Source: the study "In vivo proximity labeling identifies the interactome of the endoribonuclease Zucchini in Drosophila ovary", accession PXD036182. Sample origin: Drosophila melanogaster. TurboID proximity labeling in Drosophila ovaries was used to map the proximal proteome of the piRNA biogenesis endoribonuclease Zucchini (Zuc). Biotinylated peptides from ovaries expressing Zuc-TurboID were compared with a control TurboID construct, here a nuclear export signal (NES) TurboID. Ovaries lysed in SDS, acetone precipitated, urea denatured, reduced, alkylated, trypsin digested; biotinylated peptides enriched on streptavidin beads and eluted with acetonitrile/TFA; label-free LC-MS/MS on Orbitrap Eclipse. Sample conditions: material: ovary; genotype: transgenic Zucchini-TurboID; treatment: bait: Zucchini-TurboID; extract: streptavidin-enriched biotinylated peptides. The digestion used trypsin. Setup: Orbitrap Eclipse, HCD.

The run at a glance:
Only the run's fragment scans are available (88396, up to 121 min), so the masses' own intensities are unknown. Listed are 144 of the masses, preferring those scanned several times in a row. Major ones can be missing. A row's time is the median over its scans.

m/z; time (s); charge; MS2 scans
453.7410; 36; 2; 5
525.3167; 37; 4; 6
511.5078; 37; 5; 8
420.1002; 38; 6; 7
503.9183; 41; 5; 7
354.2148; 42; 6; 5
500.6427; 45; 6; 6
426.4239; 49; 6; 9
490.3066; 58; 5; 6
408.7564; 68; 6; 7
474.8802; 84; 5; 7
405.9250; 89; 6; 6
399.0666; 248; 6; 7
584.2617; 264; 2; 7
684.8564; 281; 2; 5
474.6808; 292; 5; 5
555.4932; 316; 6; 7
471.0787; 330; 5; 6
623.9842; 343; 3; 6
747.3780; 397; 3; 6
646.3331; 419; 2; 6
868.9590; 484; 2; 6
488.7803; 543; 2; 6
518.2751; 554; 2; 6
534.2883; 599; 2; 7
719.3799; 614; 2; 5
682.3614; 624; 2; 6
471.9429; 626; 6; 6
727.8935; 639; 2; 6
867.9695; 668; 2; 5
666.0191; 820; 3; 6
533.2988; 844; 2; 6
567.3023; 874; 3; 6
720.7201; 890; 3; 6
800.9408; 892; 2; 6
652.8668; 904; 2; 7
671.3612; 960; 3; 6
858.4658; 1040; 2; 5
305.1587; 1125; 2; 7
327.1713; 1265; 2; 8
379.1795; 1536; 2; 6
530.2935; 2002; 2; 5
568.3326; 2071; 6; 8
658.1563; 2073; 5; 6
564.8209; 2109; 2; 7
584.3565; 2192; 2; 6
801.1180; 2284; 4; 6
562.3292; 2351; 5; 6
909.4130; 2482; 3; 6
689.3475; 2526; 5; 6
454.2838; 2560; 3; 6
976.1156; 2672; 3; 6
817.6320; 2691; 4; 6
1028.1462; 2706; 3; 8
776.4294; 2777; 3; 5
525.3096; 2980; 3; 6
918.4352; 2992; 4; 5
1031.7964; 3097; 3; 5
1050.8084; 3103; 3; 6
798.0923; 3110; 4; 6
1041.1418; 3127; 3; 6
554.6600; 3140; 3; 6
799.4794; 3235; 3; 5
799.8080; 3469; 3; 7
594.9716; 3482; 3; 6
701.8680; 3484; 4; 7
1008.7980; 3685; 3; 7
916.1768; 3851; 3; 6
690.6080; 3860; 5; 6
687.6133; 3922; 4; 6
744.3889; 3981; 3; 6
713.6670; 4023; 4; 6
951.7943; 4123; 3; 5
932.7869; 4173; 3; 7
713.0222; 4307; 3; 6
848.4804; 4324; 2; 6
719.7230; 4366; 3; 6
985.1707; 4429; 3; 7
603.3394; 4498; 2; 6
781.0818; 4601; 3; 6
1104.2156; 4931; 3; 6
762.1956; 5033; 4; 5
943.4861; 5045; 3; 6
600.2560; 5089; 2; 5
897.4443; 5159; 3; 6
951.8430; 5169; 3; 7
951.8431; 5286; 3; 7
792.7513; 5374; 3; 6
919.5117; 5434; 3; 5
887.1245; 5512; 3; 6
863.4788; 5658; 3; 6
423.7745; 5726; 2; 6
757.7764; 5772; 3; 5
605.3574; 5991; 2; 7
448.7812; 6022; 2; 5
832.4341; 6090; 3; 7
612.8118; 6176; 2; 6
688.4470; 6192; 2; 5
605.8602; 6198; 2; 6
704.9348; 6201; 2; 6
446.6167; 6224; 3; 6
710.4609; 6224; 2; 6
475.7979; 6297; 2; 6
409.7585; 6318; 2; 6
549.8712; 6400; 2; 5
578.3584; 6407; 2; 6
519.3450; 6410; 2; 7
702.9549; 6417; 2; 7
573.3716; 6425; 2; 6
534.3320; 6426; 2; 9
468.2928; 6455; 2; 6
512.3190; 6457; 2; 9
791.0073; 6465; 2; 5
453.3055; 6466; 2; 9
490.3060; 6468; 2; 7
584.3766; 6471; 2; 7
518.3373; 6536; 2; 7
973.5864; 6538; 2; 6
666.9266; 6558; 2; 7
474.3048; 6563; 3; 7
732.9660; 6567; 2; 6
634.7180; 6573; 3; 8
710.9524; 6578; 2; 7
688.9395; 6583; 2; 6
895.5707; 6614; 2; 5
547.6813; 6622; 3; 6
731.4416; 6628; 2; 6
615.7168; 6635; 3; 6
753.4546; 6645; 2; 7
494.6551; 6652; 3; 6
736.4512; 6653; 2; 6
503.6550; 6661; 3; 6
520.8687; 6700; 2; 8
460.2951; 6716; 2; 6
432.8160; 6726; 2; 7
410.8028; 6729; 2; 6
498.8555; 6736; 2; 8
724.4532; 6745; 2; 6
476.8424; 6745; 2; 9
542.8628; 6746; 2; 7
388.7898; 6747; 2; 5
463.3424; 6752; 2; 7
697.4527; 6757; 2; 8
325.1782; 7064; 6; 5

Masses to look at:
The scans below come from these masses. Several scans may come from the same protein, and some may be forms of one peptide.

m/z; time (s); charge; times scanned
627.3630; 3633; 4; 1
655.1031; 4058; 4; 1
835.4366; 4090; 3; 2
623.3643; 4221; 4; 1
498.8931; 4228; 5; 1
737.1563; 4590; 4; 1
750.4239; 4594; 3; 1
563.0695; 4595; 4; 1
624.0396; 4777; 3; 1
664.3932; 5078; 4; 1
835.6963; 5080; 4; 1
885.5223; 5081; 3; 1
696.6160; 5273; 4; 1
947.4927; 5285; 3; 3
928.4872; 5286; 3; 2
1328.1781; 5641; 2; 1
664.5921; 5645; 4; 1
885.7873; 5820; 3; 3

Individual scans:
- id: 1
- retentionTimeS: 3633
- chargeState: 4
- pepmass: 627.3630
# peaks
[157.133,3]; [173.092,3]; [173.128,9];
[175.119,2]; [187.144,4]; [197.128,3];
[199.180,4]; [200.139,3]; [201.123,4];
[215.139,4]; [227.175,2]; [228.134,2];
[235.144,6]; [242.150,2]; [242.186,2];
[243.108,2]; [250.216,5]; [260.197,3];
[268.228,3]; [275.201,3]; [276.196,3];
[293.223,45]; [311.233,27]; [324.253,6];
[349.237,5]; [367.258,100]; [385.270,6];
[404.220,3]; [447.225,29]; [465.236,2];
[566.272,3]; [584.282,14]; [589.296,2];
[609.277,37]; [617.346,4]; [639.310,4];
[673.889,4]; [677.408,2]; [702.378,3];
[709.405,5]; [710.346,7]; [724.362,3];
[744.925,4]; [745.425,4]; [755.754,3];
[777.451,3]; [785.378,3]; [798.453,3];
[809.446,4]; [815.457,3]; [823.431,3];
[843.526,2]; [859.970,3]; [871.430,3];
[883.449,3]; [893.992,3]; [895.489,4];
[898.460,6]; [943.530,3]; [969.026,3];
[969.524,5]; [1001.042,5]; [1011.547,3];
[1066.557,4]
Fragment ions: 260.197 (y2) | 617.346 (y10^2+) | 673.889 (y11^2+) | 709.405 (y12^2+) | 744.925 (y13^2+) | 809.446 (y14^2+) | 859.970 (y15^2+) | 895.489 (y16^2+) | 969.026 (y17^2+) | 755.754 (y20^3+) | 798.453 (y21^3+) | 242.186 (b2) | 677.408 (y12-64^2+) | 777.451 (y14-64^2+) | 745.425 (y13^2+ M+1) | 969.524 (y17^2+ M+1)
Proposed peptides: {"IKSLKFATEAAITILRIDDM[Oxidation]IK": "90%"}

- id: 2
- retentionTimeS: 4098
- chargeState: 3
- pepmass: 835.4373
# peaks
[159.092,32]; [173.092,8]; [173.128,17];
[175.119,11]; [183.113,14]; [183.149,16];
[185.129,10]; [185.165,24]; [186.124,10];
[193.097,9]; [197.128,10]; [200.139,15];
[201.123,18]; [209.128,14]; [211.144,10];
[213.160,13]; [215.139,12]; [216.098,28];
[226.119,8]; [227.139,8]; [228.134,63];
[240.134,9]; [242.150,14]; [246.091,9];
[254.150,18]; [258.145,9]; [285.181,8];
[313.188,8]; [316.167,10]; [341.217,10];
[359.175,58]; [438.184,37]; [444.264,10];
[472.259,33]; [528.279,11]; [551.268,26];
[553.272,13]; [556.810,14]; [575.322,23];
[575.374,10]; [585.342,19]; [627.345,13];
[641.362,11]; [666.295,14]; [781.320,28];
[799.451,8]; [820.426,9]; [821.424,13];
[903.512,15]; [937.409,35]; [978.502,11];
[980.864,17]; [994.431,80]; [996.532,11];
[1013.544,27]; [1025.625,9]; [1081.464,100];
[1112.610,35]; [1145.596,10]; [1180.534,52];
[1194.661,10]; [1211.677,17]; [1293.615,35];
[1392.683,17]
Fragment ions: 438.184 (y3) | 551.268 (y4) | 666.295 (y5) | 781.320 (y6) | 937.409 (y8) | 994.431 (y9) | 1081.464 (y10) | 1180.534 (y11) | 1293.615 (y12) | 1392.683 (y13) | 228.134 (b2) | 359.175 (b3) | 472.259 (b4) | 585.342 (b5) | 1013.544 (b10) | 1112.610 (b11) | 1211.677 (b12) | 1194.661 (b12-17) | 200.139 (a2) | 444.264 (a4) | 185.165 (int VL-28) | 213.160 (int VL) | 216.098 (int GTG) | 240.134 (int TGV-18) | 246.091 (int NM) | 258.145 (int TGV) | 313.188 (int VNV)
Proposed peptides: {"INMILGTGVNVVLVSGGVDDLC[Carbamidomethyl]MK": "99%"}

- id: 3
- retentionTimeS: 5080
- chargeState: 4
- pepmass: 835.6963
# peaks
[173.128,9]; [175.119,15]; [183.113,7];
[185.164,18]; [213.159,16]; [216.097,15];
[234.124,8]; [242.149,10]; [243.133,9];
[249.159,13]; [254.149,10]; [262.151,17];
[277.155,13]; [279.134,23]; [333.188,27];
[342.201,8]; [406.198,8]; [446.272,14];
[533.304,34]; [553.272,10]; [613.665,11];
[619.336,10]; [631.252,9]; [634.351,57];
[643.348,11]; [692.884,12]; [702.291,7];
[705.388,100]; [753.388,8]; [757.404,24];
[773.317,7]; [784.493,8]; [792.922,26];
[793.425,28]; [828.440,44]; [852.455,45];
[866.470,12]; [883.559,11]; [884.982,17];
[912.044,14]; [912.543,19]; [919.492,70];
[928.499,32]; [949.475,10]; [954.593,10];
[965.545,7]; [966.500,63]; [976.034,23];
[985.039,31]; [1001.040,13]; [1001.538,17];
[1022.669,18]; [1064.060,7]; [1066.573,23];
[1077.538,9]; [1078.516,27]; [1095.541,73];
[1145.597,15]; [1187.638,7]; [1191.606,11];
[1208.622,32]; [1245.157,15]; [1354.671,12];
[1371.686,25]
Fragment ions: 175.119 (y1) | 262.151 (y2) | 333.188 (y3) | 446.272 (y4) | 533.304 (y5) | 634.351 (y6) | 705.388 (y7) | 852.455 (y8) | 966.500 (y9) | 1095.541 (y10) | 1208.622 (y11) | 1371.686 (y12) | 213.159 (b2) | 342.201 (b3) | 784.493 (b7) | 883.559 (b8) | 954.593 (b9) | 643.348 (b13^2+) | 692.884 (b14^2+) | 757.404 (b15^2+) | 792.922 (b16^2+) | 828.440 (b17^2+) | 884.982 (b18^2+) | 928.499 (b19^2+) | 619.336 (b19^3+) | 985.039 (b20^2+) | 1066.573 (b21^2+) | 1187.638 (b23^2+) | 949.475 (y9-17) | 1077.538 (y10-18) | 1078.516 (y10-17) | 1191.606 (y11-17) | 1354.671 (y12-17) | 919.492 (b19-18^2+) | 976.034 (b20-18^2+) | 185.164 (a2) | 243.133 (int LE) | 249.159 (int IY-28) | 277.155 (int IY) | 406.198 (int YLE) | 793.425 (b16^2+ M+1)
Proposed peptides: {"VLESKKVVAGGGC[Carbamidomethyl]VEAALSIYLENFATSLASR": "99%"}

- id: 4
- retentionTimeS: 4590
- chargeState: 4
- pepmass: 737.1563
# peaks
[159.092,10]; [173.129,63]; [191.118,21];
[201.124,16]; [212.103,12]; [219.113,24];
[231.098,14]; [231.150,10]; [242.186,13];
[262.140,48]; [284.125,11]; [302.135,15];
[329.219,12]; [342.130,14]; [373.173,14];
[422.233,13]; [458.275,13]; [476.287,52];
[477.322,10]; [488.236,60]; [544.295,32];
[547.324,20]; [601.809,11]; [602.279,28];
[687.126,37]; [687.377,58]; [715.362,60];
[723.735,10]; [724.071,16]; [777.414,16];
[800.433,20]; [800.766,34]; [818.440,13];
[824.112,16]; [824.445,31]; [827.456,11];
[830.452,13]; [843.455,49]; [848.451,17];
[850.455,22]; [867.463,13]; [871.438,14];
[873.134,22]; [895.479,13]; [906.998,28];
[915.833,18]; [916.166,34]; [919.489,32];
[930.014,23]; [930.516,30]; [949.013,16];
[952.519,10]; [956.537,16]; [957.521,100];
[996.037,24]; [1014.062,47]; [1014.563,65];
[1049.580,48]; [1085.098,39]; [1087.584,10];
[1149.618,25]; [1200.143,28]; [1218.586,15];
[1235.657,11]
Fragment ions: 262.140 (y2) | 488.236 (y4) | 602.279 (y5) | 715.362 (y6) | 843.455 (y7) | 422.233 (y7^2+) | 956.537 (y8) | 1087.584 (y9) | 544.295 (y9^2+) | 601.809 (y10^2+) | 850.455 (y14^2+) | 906.998 (y15^2+) | 957.521 (y16^2+) | 1014.062 (y17^2+) | 1049.580 (y18^2+) | 1085.098 (y19^2+) | 723.735 (y19^3+) | 1149.618 (y20^2+) | 1200.143 (y21^2+) | 800.433 (y21^3+) | 1235.657 (y22^2+) | 824.112 (y22^3+) | 873.134 (y23^3+) | 915.833 (y24^3+) | 687.126 (y24^4+) | 201.124 (b2) | 329.219 (b3) | 476.287 (b4) | 547.324 (b5) | 777.414 (b7) | 848.451 (b8) | 919.489 (b9) | 930.014 (b17^2+) | 373.173 (y3-18) | 949.013 (y16-17^2+) | 458.275 (b4-18) | 1014.563 (b10-18) | 173.129 (a2) | 191.118 (int FA-28) | 212.103 (int NP) | 219.113 (int FA) | 231.098 (int TE) | 242.186 (int LK) | 284.125 (int ATE-18) | 302.135 (int ATE) | 342.130 (int PED) | 687.377 (y24^4+ M+1) | 724.071 (y19^3+ M+1) | 800.766 (y21^3+ M+1) | 824.445 (y22^3+ M+1) | 916.166 (y24^3+ M+1) | 930.516 (b17^2+ M+1)
Proposed peptides: {"SLKFATEAAITILRIDDMIKLNPEDK": "99%"}

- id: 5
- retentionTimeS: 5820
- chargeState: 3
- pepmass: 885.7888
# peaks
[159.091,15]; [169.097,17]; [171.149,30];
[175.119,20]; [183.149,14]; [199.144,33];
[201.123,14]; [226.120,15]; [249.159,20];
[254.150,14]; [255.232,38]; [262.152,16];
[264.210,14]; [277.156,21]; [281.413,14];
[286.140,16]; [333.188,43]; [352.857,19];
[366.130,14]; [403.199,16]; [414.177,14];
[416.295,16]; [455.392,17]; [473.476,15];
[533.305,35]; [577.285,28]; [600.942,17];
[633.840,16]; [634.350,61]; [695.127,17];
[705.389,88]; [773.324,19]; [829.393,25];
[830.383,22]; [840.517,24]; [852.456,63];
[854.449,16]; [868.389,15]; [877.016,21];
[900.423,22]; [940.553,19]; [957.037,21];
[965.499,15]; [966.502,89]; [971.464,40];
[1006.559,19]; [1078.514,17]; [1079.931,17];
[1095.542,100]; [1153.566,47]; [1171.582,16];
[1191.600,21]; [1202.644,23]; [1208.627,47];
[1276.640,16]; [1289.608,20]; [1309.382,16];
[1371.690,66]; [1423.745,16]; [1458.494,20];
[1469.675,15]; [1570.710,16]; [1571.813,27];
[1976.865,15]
Relative to scan 3, the neutral mass is about 684.41 Da lighter. The peaks in common include scan 3's y5, y6, y7, y8, y9, y10, y11 and y12. Shifted by that mass: that scan's b8 to 199.144 (b2 here).
Fragment ions: 175.119 (y1) | 262.152 (y2) | 333.188 (y3) | 533.305 (y5) | 634.350 (y6) | 705.389 (y7) | 852.456 (y8) | 966.502 (y9) | 1095.542 (y10) | 1208.627 (y11) | 1371.690 (y12) | 1571.813 (y14) | 199.144 (b2) | 829.393 (b9) | 900.423 (b10) | 971.464 (b11) | 1171.582 (b13) | 1078.514 (y10-17) | 1191.600 (y11-17) | 1153.566 (b13-18) | 171.149 (a2) | 201.123 (int LS) | 249.159 (int IY-28) | 277.156 (int IY)
Proposed peptides: {"VVAGGGC[Carbamidomethyl]VEAALSIYLENFATSLASR": "99%"}

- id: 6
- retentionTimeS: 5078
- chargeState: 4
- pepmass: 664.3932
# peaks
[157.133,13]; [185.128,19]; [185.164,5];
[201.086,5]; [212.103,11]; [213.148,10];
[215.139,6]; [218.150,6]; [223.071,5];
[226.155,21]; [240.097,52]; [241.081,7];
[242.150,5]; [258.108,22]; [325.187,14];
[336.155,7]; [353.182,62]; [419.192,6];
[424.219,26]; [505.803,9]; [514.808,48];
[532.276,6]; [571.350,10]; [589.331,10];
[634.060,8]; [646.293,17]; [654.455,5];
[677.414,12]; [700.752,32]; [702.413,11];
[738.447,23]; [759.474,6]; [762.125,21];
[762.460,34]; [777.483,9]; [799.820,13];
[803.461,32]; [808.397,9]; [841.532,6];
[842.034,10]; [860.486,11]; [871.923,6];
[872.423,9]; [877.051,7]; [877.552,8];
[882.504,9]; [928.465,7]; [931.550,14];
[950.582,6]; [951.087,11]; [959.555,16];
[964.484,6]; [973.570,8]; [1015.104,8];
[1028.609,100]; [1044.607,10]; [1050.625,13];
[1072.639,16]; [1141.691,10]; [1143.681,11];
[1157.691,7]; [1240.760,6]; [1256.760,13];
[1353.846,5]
Fragment ions: 218.150 (y2) | 589.331 (y6) | 702.413 (y7) | 803.461 (y8) | 931.550 (y9) | 1028.609 (y10) | 514.808 (y10^2+) | 1141.691 (y11) | 571.350 (y11^2+) | 1240.760 (y12) | 1353.846 (y13) | 777.483 (y15^2+) | 841.532 (y16^2+) | 877.051 (y17^2+) | 950.582 (y18^2+) | 634.060 (y18^3+) | 1015.104 (y19^2+) | 1050.625 (y20^2+) | 700.752 (y20^3+) | 738.447 (y21^3+) | 762.125 (y22^3+) | 799.820 (y23^3+) | 258.108 (b2) | 505.803 (y10-18^2+) | 240.097 (b2-18) | 241.081 (b2-17) | 353.182 (b3-18) | 424.219 (b4-18) | 157.133 (int LA-28) | 185.128 (int LA) | 201.086 (int AE) | 215.139 (int TL) | 226.155 (int PK) | 242.150 (int QL) | 419.192 (int AEFA) | 762.460 (y22^3+ M+1) | 842.034 (y16^2+ M+1) | 877.552 (y17^2+ M+1) | 951.087 (y18^2+ M+1)
Proposed peptides: {"EQLAIAEFAKSLLVIPKTLSVNAAK": "99%"}

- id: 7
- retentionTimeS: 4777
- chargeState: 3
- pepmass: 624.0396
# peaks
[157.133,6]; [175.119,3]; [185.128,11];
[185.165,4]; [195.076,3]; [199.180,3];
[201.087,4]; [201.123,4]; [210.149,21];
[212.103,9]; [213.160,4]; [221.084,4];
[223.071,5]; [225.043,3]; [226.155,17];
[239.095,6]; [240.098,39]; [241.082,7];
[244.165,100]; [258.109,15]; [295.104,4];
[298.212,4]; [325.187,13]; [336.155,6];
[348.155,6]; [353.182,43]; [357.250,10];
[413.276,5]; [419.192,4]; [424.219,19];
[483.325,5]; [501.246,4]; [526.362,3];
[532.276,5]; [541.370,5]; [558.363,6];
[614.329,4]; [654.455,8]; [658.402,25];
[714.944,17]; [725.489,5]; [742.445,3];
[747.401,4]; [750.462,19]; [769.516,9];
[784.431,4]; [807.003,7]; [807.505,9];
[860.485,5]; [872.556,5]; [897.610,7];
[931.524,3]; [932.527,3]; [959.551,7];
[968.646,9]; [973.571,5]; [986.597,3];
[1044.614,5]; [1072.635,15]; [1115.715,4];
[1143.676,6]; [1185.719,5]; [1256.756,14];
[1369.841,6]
Compared with scan 6, the neutral mass is about 784.45 Da lighter. Recurring here: scan 6's b2. Shifted by that mass, divided by the ion's charge: that scan's y10 to 244.165 (y2 here), y11 to 357.250 (y3 here), y18^2+ to 558.363 (y10^2+ here), y20^2+ to 658.402 (y12^2+ here).
Fragment ions: 244.165 (y2) | 357.250 (y3) | 769.516 (y7) | 897.610 (y8) | 968.646 (y9) | 1115.715 (y10) | 558.363 (y10^2+) | 658.402 (y12^2+) | 714.944 (y13^2+) | 750.462 (y14^2+) | 807.003 (y15^2+) | 258.109 (b2) | 226.155 (y2-18) | 240.098 (b2-18) | 241.082 (b2-17) | 353.182 (b3-18) | 424.219 (b4-18) | 157.133 (int LA-28) | 185.128 (int LA) | 185.165 (int LV-28) | 201.087 (int AE) | 201.123 (int SL) | 213.160 (int LV) | 298.212 (int LAI) | 348.155 (int AEF) | 413.276 (int SLLV) | 419.192 (int AEFA) | 807.505 (y15^2+ M+1)
Proposed peptides: {"EQLAIAEFAKSLLVIPK": "99%"}

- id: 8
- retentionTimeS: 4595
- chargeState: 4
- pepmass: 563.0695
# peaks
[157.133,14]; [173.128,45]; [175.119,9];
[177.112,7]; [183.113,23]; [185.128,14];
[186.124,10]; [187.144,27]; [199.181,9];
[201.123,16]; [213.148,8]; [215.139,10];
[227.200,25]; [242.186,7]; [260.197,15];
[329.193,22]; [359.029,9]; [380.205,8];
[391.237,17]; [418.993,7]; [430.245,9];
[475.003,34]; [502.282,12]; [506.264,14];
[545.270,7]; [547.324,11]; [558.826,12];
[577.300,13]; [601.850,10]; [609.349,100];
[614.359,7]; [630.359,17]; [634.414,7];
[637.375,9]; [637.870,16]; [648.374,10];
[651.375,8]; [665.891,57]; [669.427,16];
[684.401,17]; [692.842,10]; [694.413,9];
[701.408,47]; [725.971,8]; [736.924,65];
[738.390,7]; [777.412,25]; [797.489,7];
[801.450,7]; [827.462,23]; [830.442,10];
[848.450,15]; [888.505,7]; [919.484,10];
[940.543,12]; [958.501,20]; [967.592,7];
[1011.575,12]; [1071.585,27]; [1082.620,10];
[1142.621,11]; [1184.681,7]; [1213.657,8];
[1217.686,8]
Relative to scan 4, the neutral mass is about 696.35 Da lighter. Recurring here: that scan's b2, b5, b7, b8 and b9. Shifted by that mass, divided by the ion's charge: scan 4's y8 to 260.197 (y2 here), y9 to 391.237 (y3 here), y14^2+ to 502.282 (y8^2+ here), y15^2+ to 558.826 (y9^2+ here), y16^2+ to 609.349 (y10^2+ here).
Fragment ions: 260.197 (y2) | 391.237 (y3) | 506.264 (y4) | 502.282 (y8^2+) | 558.826 (y9^2+) | 1217.686 (y10) | 609.349 (y10^2+) | 665.891 (y11^2+) | 701.408 (y12^2+) | 736.924 (y13^2+) | 801.450 (y14^2+) | 201.123 (b2) | 547.324 (b5) | 648.374 (b6) | 777.412 (b7) | 848.450 (b8) | 919.484 (b9) | 242.186 (y2-18) | 183.113 (b2-18) | 630.359 (b6-18) | 380.205 (b7-18^2+) | 830.442 (b8-18) | 173.128 (a2) | 157.133 (int AI-28) | 185.128 (int AI) | 187.144 (int IT-28) | 215.139 (int IT)
Proposed peptides: {"SLKFATEAAITILRIDDMIK": "99%"}

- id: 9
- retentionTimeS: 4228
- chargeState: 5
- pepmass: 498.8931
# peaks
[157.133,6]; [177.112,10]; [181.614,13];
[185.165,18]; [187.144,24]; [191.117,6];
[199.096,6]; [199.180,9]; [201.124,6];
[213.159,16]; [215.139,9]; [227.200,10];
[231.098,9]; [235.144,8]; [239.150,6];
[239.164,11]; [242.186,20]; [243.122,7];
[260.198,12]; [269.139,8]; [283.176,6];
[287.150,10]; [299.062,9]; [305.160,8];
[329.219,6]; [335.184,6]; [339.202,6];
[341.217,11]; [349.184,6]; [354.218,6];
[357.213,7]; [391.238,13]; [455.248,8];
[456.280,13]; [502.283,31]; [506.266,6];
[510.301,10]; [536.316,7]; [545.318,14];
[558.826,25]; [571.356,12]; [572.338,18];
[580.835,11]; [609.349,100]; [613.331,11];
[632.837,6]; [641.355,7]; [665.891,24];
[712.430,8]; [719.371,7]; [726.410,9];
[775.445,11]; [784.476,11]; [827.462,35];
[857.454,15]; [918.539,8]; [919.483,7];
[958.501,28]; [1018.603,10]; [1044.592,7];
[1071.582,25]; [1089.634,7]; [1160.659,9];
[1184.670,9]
Compared with scan 1, the neutral mass is about 15.99 Da lighter. Shared peaks include that scan's b2 and y2. Shifted by that mass, divided by the ion's charge: that scan's y10^2+ to 609.349, y11^2+ to 665.891.
Fragment ions: 260.198 (y2) | 391.238 (y3) | 506.266 (y4) | 502.283 (y8^2+) | 558.826 (y9^2+) | 609.349 (y10^2+) | 665.891 (y11^2+) | 242.186 (b2) | 329.219 (b3) | 1018.603 (b9) | 1089.634 (b10) | 545.318 (b10^2+) | 1160.659 (b11) | 580.835 (b11^2+) | 536.316 (b10-18^2+) | 357.213 (int AAIT)
Proposed peptides: {"IKSLKFATEAAITILRIDDMIK": "99%"}

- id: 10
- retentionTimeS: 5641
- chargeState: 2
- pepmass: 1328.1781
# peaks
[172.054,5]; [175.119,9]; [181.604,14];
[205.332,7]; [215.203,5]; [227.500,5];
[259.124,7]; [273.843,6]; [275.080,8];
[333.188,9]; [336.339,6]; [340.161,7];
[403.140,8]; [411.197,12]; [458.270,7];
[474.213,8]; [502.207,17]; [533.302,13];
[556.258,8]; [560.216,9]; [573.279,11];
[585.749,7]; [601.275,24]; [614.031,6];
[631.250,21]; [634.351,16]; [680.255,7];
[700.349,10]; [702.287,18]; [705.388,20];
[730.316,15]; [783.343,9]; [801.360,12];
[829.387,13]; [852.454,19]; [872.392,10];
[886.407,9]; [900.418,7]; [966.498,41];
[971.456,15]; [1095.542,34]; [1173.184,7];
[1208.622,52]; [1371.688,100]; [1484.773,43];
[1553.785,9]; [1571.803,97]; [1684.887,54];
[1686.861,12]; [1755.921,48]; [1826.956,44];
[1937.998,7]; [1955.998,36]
Same neutral mass as scan 5, in a different charge state, but 3 min earlier. Shared peaks include that scan's y6, y7, y8, y9, y10, y11, y12 and y14.
Fragment ions: 175.119 (y1) | 333.188 (y3) | 533.302 (y5) | 634.351 (y6) | 705.388 (y7) | 852.454 (y8) | 966.498 (y9) | 1095.542 (y10) | 1208.622 (y11) | 1371.688 (y12) | 1484.773 (y13) | 1571.803 (y14) | 1684.887 (y15) | 1755.921 (y16) | 1826.956 (y17) | 1955.998 (y18) | 601.275 (b7) | 700.349 (b8) | 829.387 (b9) | 900.418 (b10) | 971.456 (b11) | 1553.785 (y14-18) | 1937.998 (y18-18) | 573.279 (a7) | 275.080 (int GGC[Carbamidomethyl])
Proposed peptides: {"VVAGGGC[Carbamidomethyl]VEAALSIYLENFATSLASR": "99%"}

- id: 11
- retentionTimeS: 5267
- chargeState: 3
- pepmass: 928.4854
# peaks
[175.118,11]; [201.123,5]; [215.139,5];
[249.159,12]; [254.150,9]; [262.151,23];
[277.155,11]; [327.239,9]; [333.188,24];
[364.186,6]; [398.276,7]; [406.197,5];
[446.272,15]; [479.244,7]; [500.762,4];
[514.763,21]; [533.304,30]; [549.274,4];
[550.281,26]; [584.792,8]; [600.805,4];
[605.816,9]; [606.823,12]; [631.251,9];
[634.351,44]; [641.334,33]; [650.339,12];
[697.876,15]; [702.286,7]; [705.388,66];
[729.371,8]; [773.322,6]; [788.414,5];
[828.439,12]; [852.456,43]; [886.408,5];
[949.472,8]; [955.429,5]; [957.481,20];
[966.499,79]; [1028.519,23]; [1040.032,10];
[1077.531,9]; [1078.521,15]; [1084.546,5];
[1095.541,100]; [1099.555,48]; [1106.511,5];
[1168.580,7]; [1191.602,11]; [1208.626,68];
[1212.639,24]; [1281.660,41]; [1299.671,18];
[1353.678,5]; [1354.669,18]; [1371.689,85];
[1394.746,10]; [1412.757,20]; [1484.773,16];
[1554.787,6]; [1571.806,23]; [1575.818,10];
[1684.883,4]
Relative to scan 5, the neutral mass is about 128.09 Da heavier. The peaks in common include that scan's y6, y7, y8, y9, y10, y11, y12 and y14. Moved by the same mass: that scan's b2 to 327.239 (b3 here), b9 to 957.481 (b10 here), b10 to 1028.519 (b11 here), b11 to 1099.555 (b12 here), b13 to 1299.671 (b14 here).
Fragment ions: 175.118 (y1) | 262.151 (y2) | 333.188 (y3) | 446.272 (y4) | 533.304 (y5) | 634.351 (y6) | 705.388 (y7) | 852.456 (y8) | 966.499 (y9) | 1095.541 (y10) | 1208.626 (y11) | 1371.689 (y12) | 1484.773 (y13) | 1571.806 (y14) | 1684.883 (y15) | 327.239 (b3) | 398.276 (b4) | 729.371 (b8) | 828.439 (b9) | 957.481 (b10) | 479.244 (b10^2+) | 1028.519 (b11) | 514.763 (b11^2+) | 1099.555 (b12) | 550.281 (b12^2+) | 1212.639 (b13) | 606.823 (b13^2+) | 1299.671 (b14) | 650.339 (b14^2+) | 1412.757 (b15) | 1575.818 (b16) | 788.414 (b16^2+) | 1040.032 (b20^2+) | 949.472 (y9-17) | 1077.531 (y10-18) | 1078.521 (y10-17) | 1191.602 (y11-17) | 1353.678 (y12-18) | 1354.669 (y12-17) | 1554.787 (y14-17) | 1281.660 (b14-18) | 641.334 (b14-18^2+) | 1394.746 (b15-18) | 697.876 (b15-18^2+) | 201.123 (int LS) | 249.159 (int IY-28) | 277.155 (int IY) | 364.186 (int SIY) | 406.197 (int YLE)
Proposed peptides: {"KVVAGGGC[Carbamidomethyl]VEAALSIYLENFATSLASR": "99%"}

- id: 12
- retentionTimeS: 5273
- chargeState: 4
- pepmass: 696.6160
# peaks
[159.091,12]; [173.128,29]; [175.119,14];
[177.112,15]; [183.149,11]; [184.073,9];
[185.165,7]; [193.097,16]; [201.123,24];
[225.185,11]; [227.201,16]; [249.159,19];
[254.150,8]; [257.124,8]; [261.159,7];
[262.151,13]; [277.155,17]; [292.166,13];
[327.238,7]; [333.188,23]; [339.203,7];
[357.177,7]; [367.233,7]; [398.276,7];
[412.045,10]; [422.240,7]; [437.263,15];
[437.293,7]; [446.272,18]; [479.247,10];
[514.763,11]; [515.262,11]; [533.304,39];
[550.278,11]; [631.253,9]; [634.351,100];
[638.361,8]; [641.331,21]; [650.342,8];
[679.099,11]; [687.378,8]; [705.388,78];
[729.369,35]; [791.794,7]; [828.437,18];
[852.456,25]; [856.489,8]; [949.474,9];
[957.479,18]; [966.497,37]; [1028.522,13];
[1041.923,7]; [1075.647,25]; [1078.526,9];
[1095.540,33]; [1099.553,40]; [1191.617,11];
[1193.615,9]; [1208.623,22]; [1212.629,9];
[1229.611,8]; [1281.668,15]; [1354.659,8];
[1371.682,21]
Same neutral mass as scan 11, in a different charge state and at about the same time. The peaks in common include scan 11's y5, y6, y7, y8, y9, y10, y11 and y12.
Fragment ions: 175.119 (y1) | 262.151 (y2) | 333.188 (y3) | 446.272 (y4) | 533.304 (y5) | 634.351 (y6) | 705.388 (y7) | 852.456 (y8) | 966.497 (y9) | 1095.540 (y10) | 1208.623 (y11) | 1371.682 (y12) | 327.238 (b3) | 398.276 (b4) | 729.369 (b8) | 828.437 (b9) | 957.479 (b10) | 479.247 (b10^2+) | 1028.522 (b11) | 514.763 (b11^2+) | 1099.553 (b12) | 550.278 (b12^2+) | 1212.629 (b13) | 650.342 (b14^2+) | 687.378 (y7-18) | 949.474 (y9-17) | 1354.659 (y12-17) | 1281.668 (b14-18) | 641.331 (b14-18^2+) | 173.128 (int LS-28) | 201.123 (int LS) | 249.159 (int IY-28) | 277.155 (int IY) | 357.177 (int LEN) | 515.262 (b11^2+ M+1)
Proposed peptides: {"KVVAGGGC[Carbamidomethyl]VEAALSIYLENFATSLASR": "99%"}

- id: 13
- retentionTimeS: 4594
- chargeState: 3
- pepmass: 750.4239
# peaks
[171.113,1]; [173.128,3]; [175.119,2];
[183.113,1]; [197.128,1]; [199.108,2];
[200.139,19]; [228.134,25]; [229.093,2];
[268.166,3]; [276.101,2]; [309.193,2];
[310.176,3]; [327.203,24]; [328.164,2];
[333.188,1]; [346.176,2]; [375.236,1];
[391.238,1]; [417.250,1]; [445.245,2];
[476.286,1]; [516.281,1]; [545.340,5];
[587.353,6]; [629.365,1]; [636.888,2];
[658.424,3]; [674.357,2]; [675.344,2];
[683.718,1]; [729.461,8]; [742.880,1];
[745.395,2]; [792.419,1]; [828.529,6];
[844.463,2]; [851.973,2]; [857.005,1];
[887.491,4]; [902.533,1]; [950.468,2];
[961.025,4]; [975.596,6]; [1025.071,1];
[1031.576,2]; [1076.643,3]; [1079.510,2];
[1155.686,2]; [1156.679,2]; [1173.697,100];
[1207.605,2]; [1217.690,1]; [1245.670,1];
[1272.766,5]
Against scan 4, the neutral mass is about 696.35 Da lighter. Shared peaks include scan 4's b4. Moved by the same mass, divided by the ion's charge: scan 4's y9 to 391.238 (y3 here), y21^2+ to 851.973 (y15^2+ here), y22^2+ to 887.491 (y16^2+ here), y24^3+ to 683.718 (y18^3+ here).
Fragment ions: 391.238 (y3) | 1217.690 (y10) | 851.973 (y15^2+) | 887.491 (y16^2+) | 961.025 (y17^2+) | 1025.071 (y18^2+) | 683.718 (y18^3+) | 476.286 (b4) | 183.113 (b2-18) | 173.128 (a2)
Proposed peptides: {"SLKFATEAAITILRIDDMIK": "90%"}
Apparently also in the isolation window: NLVPTFVALGLSLR [z=2] - 175.119 (y1) | 228.134 (b2) | 327.203 (b3) | 375.236 (y3) | 545.340 (y5) | 658.424 (y6) | 729.461 (y7) | 828.529 (y8) | 975.596 (y9) | 1076.643 (y10) | 1173.697 (y11) | 1272.766 (y12)

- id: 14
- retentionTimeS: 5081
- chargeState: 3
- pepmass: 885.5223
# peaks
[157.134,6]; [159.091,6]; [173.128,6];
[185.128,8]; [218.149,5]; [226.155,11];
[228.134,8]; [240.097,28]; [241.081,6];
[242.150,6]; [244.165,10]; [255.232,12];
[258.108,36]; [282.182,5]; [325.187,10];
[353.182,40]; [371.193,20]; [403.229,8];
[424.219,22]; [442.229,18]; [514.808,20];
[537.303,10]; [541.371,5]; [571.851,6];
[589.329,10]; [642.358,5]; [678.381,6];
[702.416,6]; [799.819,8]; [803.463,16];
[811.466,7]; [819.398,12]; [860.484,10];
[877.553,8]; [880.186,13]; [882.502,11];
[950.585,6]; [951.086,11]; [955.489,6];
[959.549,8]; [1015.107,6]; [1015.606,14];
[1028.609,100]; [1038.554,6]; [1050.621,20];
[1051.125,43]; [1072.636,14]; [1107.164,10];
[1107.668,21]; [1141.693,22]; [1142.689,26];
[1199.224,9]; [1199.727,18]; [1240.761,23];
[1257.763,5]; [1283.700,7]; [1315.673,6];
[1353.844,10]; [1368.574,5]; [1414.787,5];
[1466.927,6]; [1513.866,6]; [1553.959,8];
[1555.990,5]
The same neutral mass as scan 6, at another charge and at about the same time. The peaks in common include scan 6's y10^2+, y11, y12, y13, y18^2+, y19^2+, y20^2+ and y23^3+.
Fragment ions: 218.149 (y2) | 403.229 (y4) | 589.329 (y6) | 702.416 (y7) | 803.463 (y8) | 1028.609 (y10) | 514.808 (y10^2+) | 1141.693 (y11) | 1240.761 (y12) | 1353.844 (y13) | 1466.927 (y14) | 1553.959 (y15) | 950.585 (y18^2+) | 1015.107 (y19^2+) | 1050.621 (y20^2+) | 1107.164 (y21^2+) | 1142.689 (y22^2+) | 1199.224 (y23^2+) | 799.819 (y23^3+) | 258.108 (b2) | 371.193 (b3) | 442.229 (b4) | 1414.787 (b13) | 1513.866 (b14) | 240.097 (b2-18) | 241.081 (b2-17) | 353.182 (b3-18) | 424.219 (b4-18) | 537.303 (b5-18) | 955.489 (b9-18) | 1283.700 (b12-18) | 642.358 (b12-18^2+) | 157.134 (int LA-28) | 185.128 (int LA) | 226.155 (int PK) | 242.150 (int QL) | 951.086 (y18^2+ M+1) | 1051.125 (y20^2+ M+1) | 1107.668 (y21^2+ M+1) | 1199.727 (y23^2+ M+1)
Proposed peptides: {"EQLAIAEFAKSLLVIPKTLSVNAAK": "99%"}

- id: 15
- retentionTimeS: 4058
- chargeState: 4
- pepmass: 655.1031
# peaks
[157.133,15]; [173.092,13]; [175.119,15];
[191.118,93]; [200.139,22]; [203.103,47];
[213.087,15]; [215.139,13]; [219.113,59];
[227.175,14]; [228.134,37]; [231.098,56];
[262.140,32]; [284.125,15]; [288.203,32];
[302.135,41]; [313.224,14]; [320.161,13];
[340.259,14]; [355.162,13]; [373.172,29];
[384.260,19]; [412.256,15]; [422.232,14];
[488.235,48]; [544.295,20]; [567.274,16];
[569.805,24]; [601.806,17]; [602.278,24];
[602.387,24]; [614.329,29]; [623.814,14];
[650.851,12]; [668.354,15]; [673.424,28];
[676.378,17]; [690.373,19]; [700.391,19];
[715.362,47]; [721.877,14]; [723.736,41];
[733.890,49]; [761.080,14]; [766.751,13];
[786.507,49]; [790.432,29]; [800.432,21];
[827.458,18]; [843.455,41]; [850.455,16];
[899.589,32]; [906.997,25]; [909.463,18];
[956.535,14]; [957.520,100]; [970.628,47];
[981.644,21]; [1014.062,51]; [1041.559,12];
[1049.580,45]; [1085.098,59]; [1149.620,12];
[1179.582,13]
Compared with scan 4, the neutral mass is about 328.21 Da lighter. The peaks in common include that scan's y15^2+, y16^2+, y17^2+, y18^2+, y19^2+, y19^3+, y20^2+ and y21^3+. Shifted by that mass: that scan's b5 to 219.113 (b2 here).
Fragment ions: 262.140 (y2) | 488.235 (y4) | 602.278 (y5) | 715.362 (y6) | 843.455 (y7) | 422.232 (y7^2+) | 956.535 (y8) | 544.295 (y9^2+) | 601.806 (y10^2+) | 850.455 (y14^2+) | 906.997 (y15^2+) | 957.520 (y16^2+) | 1014.062 (y17^2+) | 676.378 (y17^3+) | 1049.580 (y18^2+) | 1085.098 (y19^2+) | 723.736 (y19^3+) | 1149.620 (y20^2+) | 766.751 (y20^3+) | 800.432 (y21^3+) | 219.113 (b2) | 320.161 (b3) | 373.172 (y3-18) | 191.118 (a2) | 650.851 (p-17^4+) | 173.092 (int AT) | 203.103 (int TE-28) | 213.087 (int TE-18) | 215.139 (int IT) | 227.175 (int IL) | 231.098 (int TE) | 284.125 (int ATE-18) | 302.135 (int ATE)
Proposed peptides: {"FATEAAITILRIDDMIKLNPEDK": "99%"}
Apparently also in the isolation window: GLGLAIIAGSVLVK [z=2] - 228.134 (b3) | 412.256 (b5) | 602.387 (y6) | 673.424 (y7) | 786.507 (y8) | 899.589 (y9) | 970.628 (y10)

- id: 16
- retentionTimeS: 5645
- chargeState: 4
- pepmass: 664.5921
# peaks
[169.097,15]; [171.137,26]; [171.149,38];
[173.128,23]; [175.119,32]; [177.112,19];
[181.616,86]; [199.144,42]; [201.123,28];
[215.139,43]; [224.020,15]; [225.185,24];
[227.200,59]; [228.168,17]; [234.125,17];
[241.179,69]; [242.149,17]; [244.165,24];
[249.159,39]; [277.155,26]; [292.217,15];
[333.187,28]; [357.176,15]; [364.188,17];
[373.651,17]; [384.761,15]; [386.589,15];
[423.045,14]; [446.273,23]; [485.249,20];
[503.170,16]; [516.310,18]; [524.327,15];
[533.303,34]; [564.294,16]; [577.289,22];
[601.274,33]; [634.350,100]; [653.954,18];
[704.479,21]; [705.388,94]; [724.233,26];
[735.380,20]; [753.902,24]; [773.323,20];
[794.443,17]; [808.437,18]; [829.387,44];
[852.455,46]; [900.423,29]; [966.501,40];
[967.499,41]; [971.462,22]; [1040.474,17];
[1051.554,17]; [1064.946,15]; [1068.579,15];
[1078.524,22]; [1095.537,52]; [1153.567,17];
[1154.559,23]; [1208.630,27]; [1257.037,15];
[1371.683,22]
Same neutral mass as scan 10, at another charge and at about the same time. Shared peaks include scan 10's y5, y6, y7, y8, y9, y10, y11 and y12.
Fragment ions: 175.119 (y1) | 333.187 (y3) | 446.273 (y4) | 533.303 (y5) | 634.350 (y6) | 705.388 (y7) | 852.455 (y8) | 966.501 (y9) | 1095.537 (y10) | 1208.630 (y11) | 1371.683 (y12) | 199.144 (b2) | 601.274 (b7) | 829.387 (b9) | 900.423 (b10) | 971.462 (b11) | 1078.524 (y10-17) | 1153.567 (b13-18) | 171.149 (a2) | 173.128 (int LS-28) | 201.123 (int LS) | 249.159 (int IY-28) | 277.155 (int IY) | 357.176 (int LEN) | 364.188 (int SIY) | 967.499 (y9 M+1)
Proposed peptides: {"VVAGGGC[Carbamidomethyl]VEAALSIYLENFATSLASR": "99%"}

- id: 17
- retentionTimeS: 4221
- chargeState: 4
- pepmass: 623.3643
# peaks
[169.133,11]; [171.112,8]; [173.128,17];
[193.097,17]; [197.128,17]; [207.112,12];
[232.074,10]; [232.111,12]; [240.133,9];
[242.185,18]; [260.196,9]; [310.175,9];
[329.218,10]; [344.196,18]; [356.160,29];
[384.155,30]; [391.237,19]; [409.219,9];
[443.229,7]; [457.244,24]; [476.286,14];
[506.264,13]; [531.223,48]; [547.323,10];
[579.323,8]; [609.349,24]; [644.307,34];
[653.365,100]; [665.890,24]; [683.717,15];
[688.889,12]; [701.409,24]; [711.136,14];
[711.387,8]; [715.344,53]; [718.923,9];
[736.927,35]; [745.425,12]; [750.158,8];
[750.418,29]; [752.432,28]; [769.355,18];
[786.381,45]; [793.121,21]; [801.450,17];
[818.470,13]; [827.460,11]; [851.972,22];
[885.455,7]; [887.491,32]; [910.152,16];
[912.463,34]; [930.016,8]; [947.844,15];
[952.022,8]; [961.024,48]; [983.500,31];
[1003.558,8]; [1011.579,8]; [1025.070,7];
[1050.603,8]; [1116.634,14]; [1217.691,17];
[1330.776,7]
The same neutral mass as scan 9, in a different charge state and at about the same time. Recurring here: scan 9's b2, b3, y2, y3, y4, y10^2+ and y11^2+.
Fragment ions: 260.196 (y2) | 391.237 (y3) | 506.264 (y4) | 1003.558 (y8) | 1116.634 (y9) | 1217.691 (y10) | 609.349 (y10^2+) | 1330.776 (y11) | 665.890 (y11^2+) | 701.409 (y12^2+) | 736.927 (y13^2+) | 801.450 (y14^2+) | 851.972 (y15^2+) | 887.491 (y16^2+) | 961.024 (y17^2+) | 1025.070 (y18^2+) | 683.717 (y18^3+) | 750.418 (y20^3+) | 793.121 (y21^3+) | 242.185 (b2) | 329.218 (b3) | 1050.603 (b19^2+) | 952.022 (y17-18^2+) | 476.286 (int SLKF)
Proposed peptides: {"IKSLKFATEAAITILRIDDMIK": "99%"}

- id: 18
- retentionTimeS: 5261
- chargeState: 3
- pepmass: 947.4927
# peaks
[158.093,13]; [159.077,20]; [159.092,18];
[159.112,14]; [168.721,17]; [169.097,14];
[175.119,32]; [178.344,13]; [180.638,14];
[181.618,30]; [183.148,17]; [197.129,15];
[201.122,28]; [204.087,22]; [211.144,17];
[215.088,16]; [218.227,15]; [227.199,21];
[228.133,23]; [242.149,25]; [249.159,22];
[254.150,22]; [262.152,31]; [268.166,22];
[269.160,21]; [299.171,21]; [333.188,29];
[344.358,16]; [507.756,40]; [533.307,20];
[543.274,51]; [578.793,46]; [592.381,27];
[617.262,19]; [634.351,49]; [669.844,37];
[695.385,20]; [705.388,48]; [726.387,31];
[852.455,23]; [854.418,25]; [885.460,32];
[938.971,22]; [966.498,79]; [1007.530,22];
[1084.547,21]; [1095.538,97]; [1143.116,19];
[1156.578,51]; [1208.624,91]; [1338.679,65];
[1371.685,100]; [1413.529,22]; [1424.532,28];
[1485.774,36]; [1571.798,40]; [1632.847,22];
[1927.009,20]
Relative to scan 12, this peptide measures about 57.02 Da heavier. The peaks in common include that scan's y5, y6, y7, y8, y9, y10, y11 and y12. Moved by the same mass, divided by the ion's charge: scan 12's b9 to 885.460, b10^2+ to 507.756, b11^2+ to 543.274, b12 to 1156.578, b12^2+ to 578.793.
Fragment ions: 175.119 (y1) | 262.152 (y2) | 333.188 (y3) | 533.307 (y5) | 634.351 (y6) | 705.388 (y7) | 852.455 (y8) | 966.498 (y9) | 1095.538 (y10) | 1208.624 (y11) | 1371.685 (y12) | 1571.798 (y14) | 885.460 (b9) | 507.756 (b10^2+) | 543.274 (b11^2+) | 1156.578 (b12) | 578.793 (b12^2+) | 1632.847 (b16) | 158.093 (y1-17) | 268.166 (b2-17) | 1338.679 (b14-18) | 669.844 (b14-18^2+) | 726.387 (b15-18^2+) | 159.077 (int AS) | 201.122 (int LS) | 228.133 (int VAG)
Proposed peptides: {"[Carbamidomethyl]-KVVAGGGC[Carbamidomethyl]VEAALSIYLENFATSLASR": "65%", "K[Carbamidomethyl]VVAGGGC[Carbamidomethyl]VEAALSIYLENFATSLASR": "5%", "anything else": "30%"}
The peaks do not settle the modification site.

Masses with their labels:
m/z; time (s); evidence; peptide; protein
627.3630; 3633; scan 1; IKSLKFATEAAITILRIDDM[Oxidation]IK; CCT1
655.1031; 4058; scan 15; FATEAAITILRIDDMIKLNPEDK; CCT1
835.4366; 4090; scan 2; INMILGTGVNVVLVSGGVDDLC[Carbamidomethyl]MK; CCT1
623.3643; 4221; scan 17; IKSLKFATEAAITILRIDDMIK; CCT1
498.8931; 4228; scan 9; IKSLKFATEAAITILRIDDMIK; CCT1
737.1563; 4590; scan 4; SLKFATEAAITILRIDDMIKLNPEDK; CCT1
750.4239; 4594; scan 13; SLKFATEAAITILRIDDMIK; CCT1
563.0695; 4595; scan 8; SLKFATEAAITILRIDDMIK; CCT1
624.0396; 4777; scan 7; EQLAIAEFAKSLLVIPK; CCT1
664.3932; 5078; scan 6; EQLAIAEFAKSLLVIPKTLSVNAAK; CCT1
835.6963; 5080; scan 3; VLESKKVVAGGGC[Carbamidomethyl]VEAALSIYLENFATSLASR; CCT1
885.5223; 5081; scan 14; EQLAIAEFAKSLLVIPKTLSVNAAK; CCT1
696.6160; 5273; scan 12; KVVAGGGC[Carbamidomethyl]VEAALSIYLENFATSLASR; CCT1
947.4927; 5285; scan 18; [Carbamidomethyl]-KVVAGGGC[Carbamidomethyl]VEAALSIYLENFATSLASR (uncertain); CCT1, if the peptide is right
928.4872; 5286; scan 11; KVVAGGGC[Carbamidomethyl]VEAALSIYLENFATSLASR; CCT1
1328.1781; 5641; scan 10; VVAGGGC[Carbamidomethyl]VEAALSIYLENFATSLASR; CCT1
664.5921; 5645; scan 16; VVAGGGC[Carbamidomethyl]VEAALSIYLENFATSLASR; CCT1
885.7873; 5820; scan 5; VVAGGGC[Carbamidomethyl]VEAALSIYLENFATSLASR; CCT1

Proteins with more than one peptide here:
- Scans 1, 2, 3, 4, 5, 6, 7, 8, 9, 10, 11, 12, 13, 14, 15, 16 and 17: 10 peptides of T-complex protein 1 subunit alpha (CCT1, P12613). These scans cover residues 278-301, 405-461 and 514-541 of its 557 residues. Scan 18 may belong here too.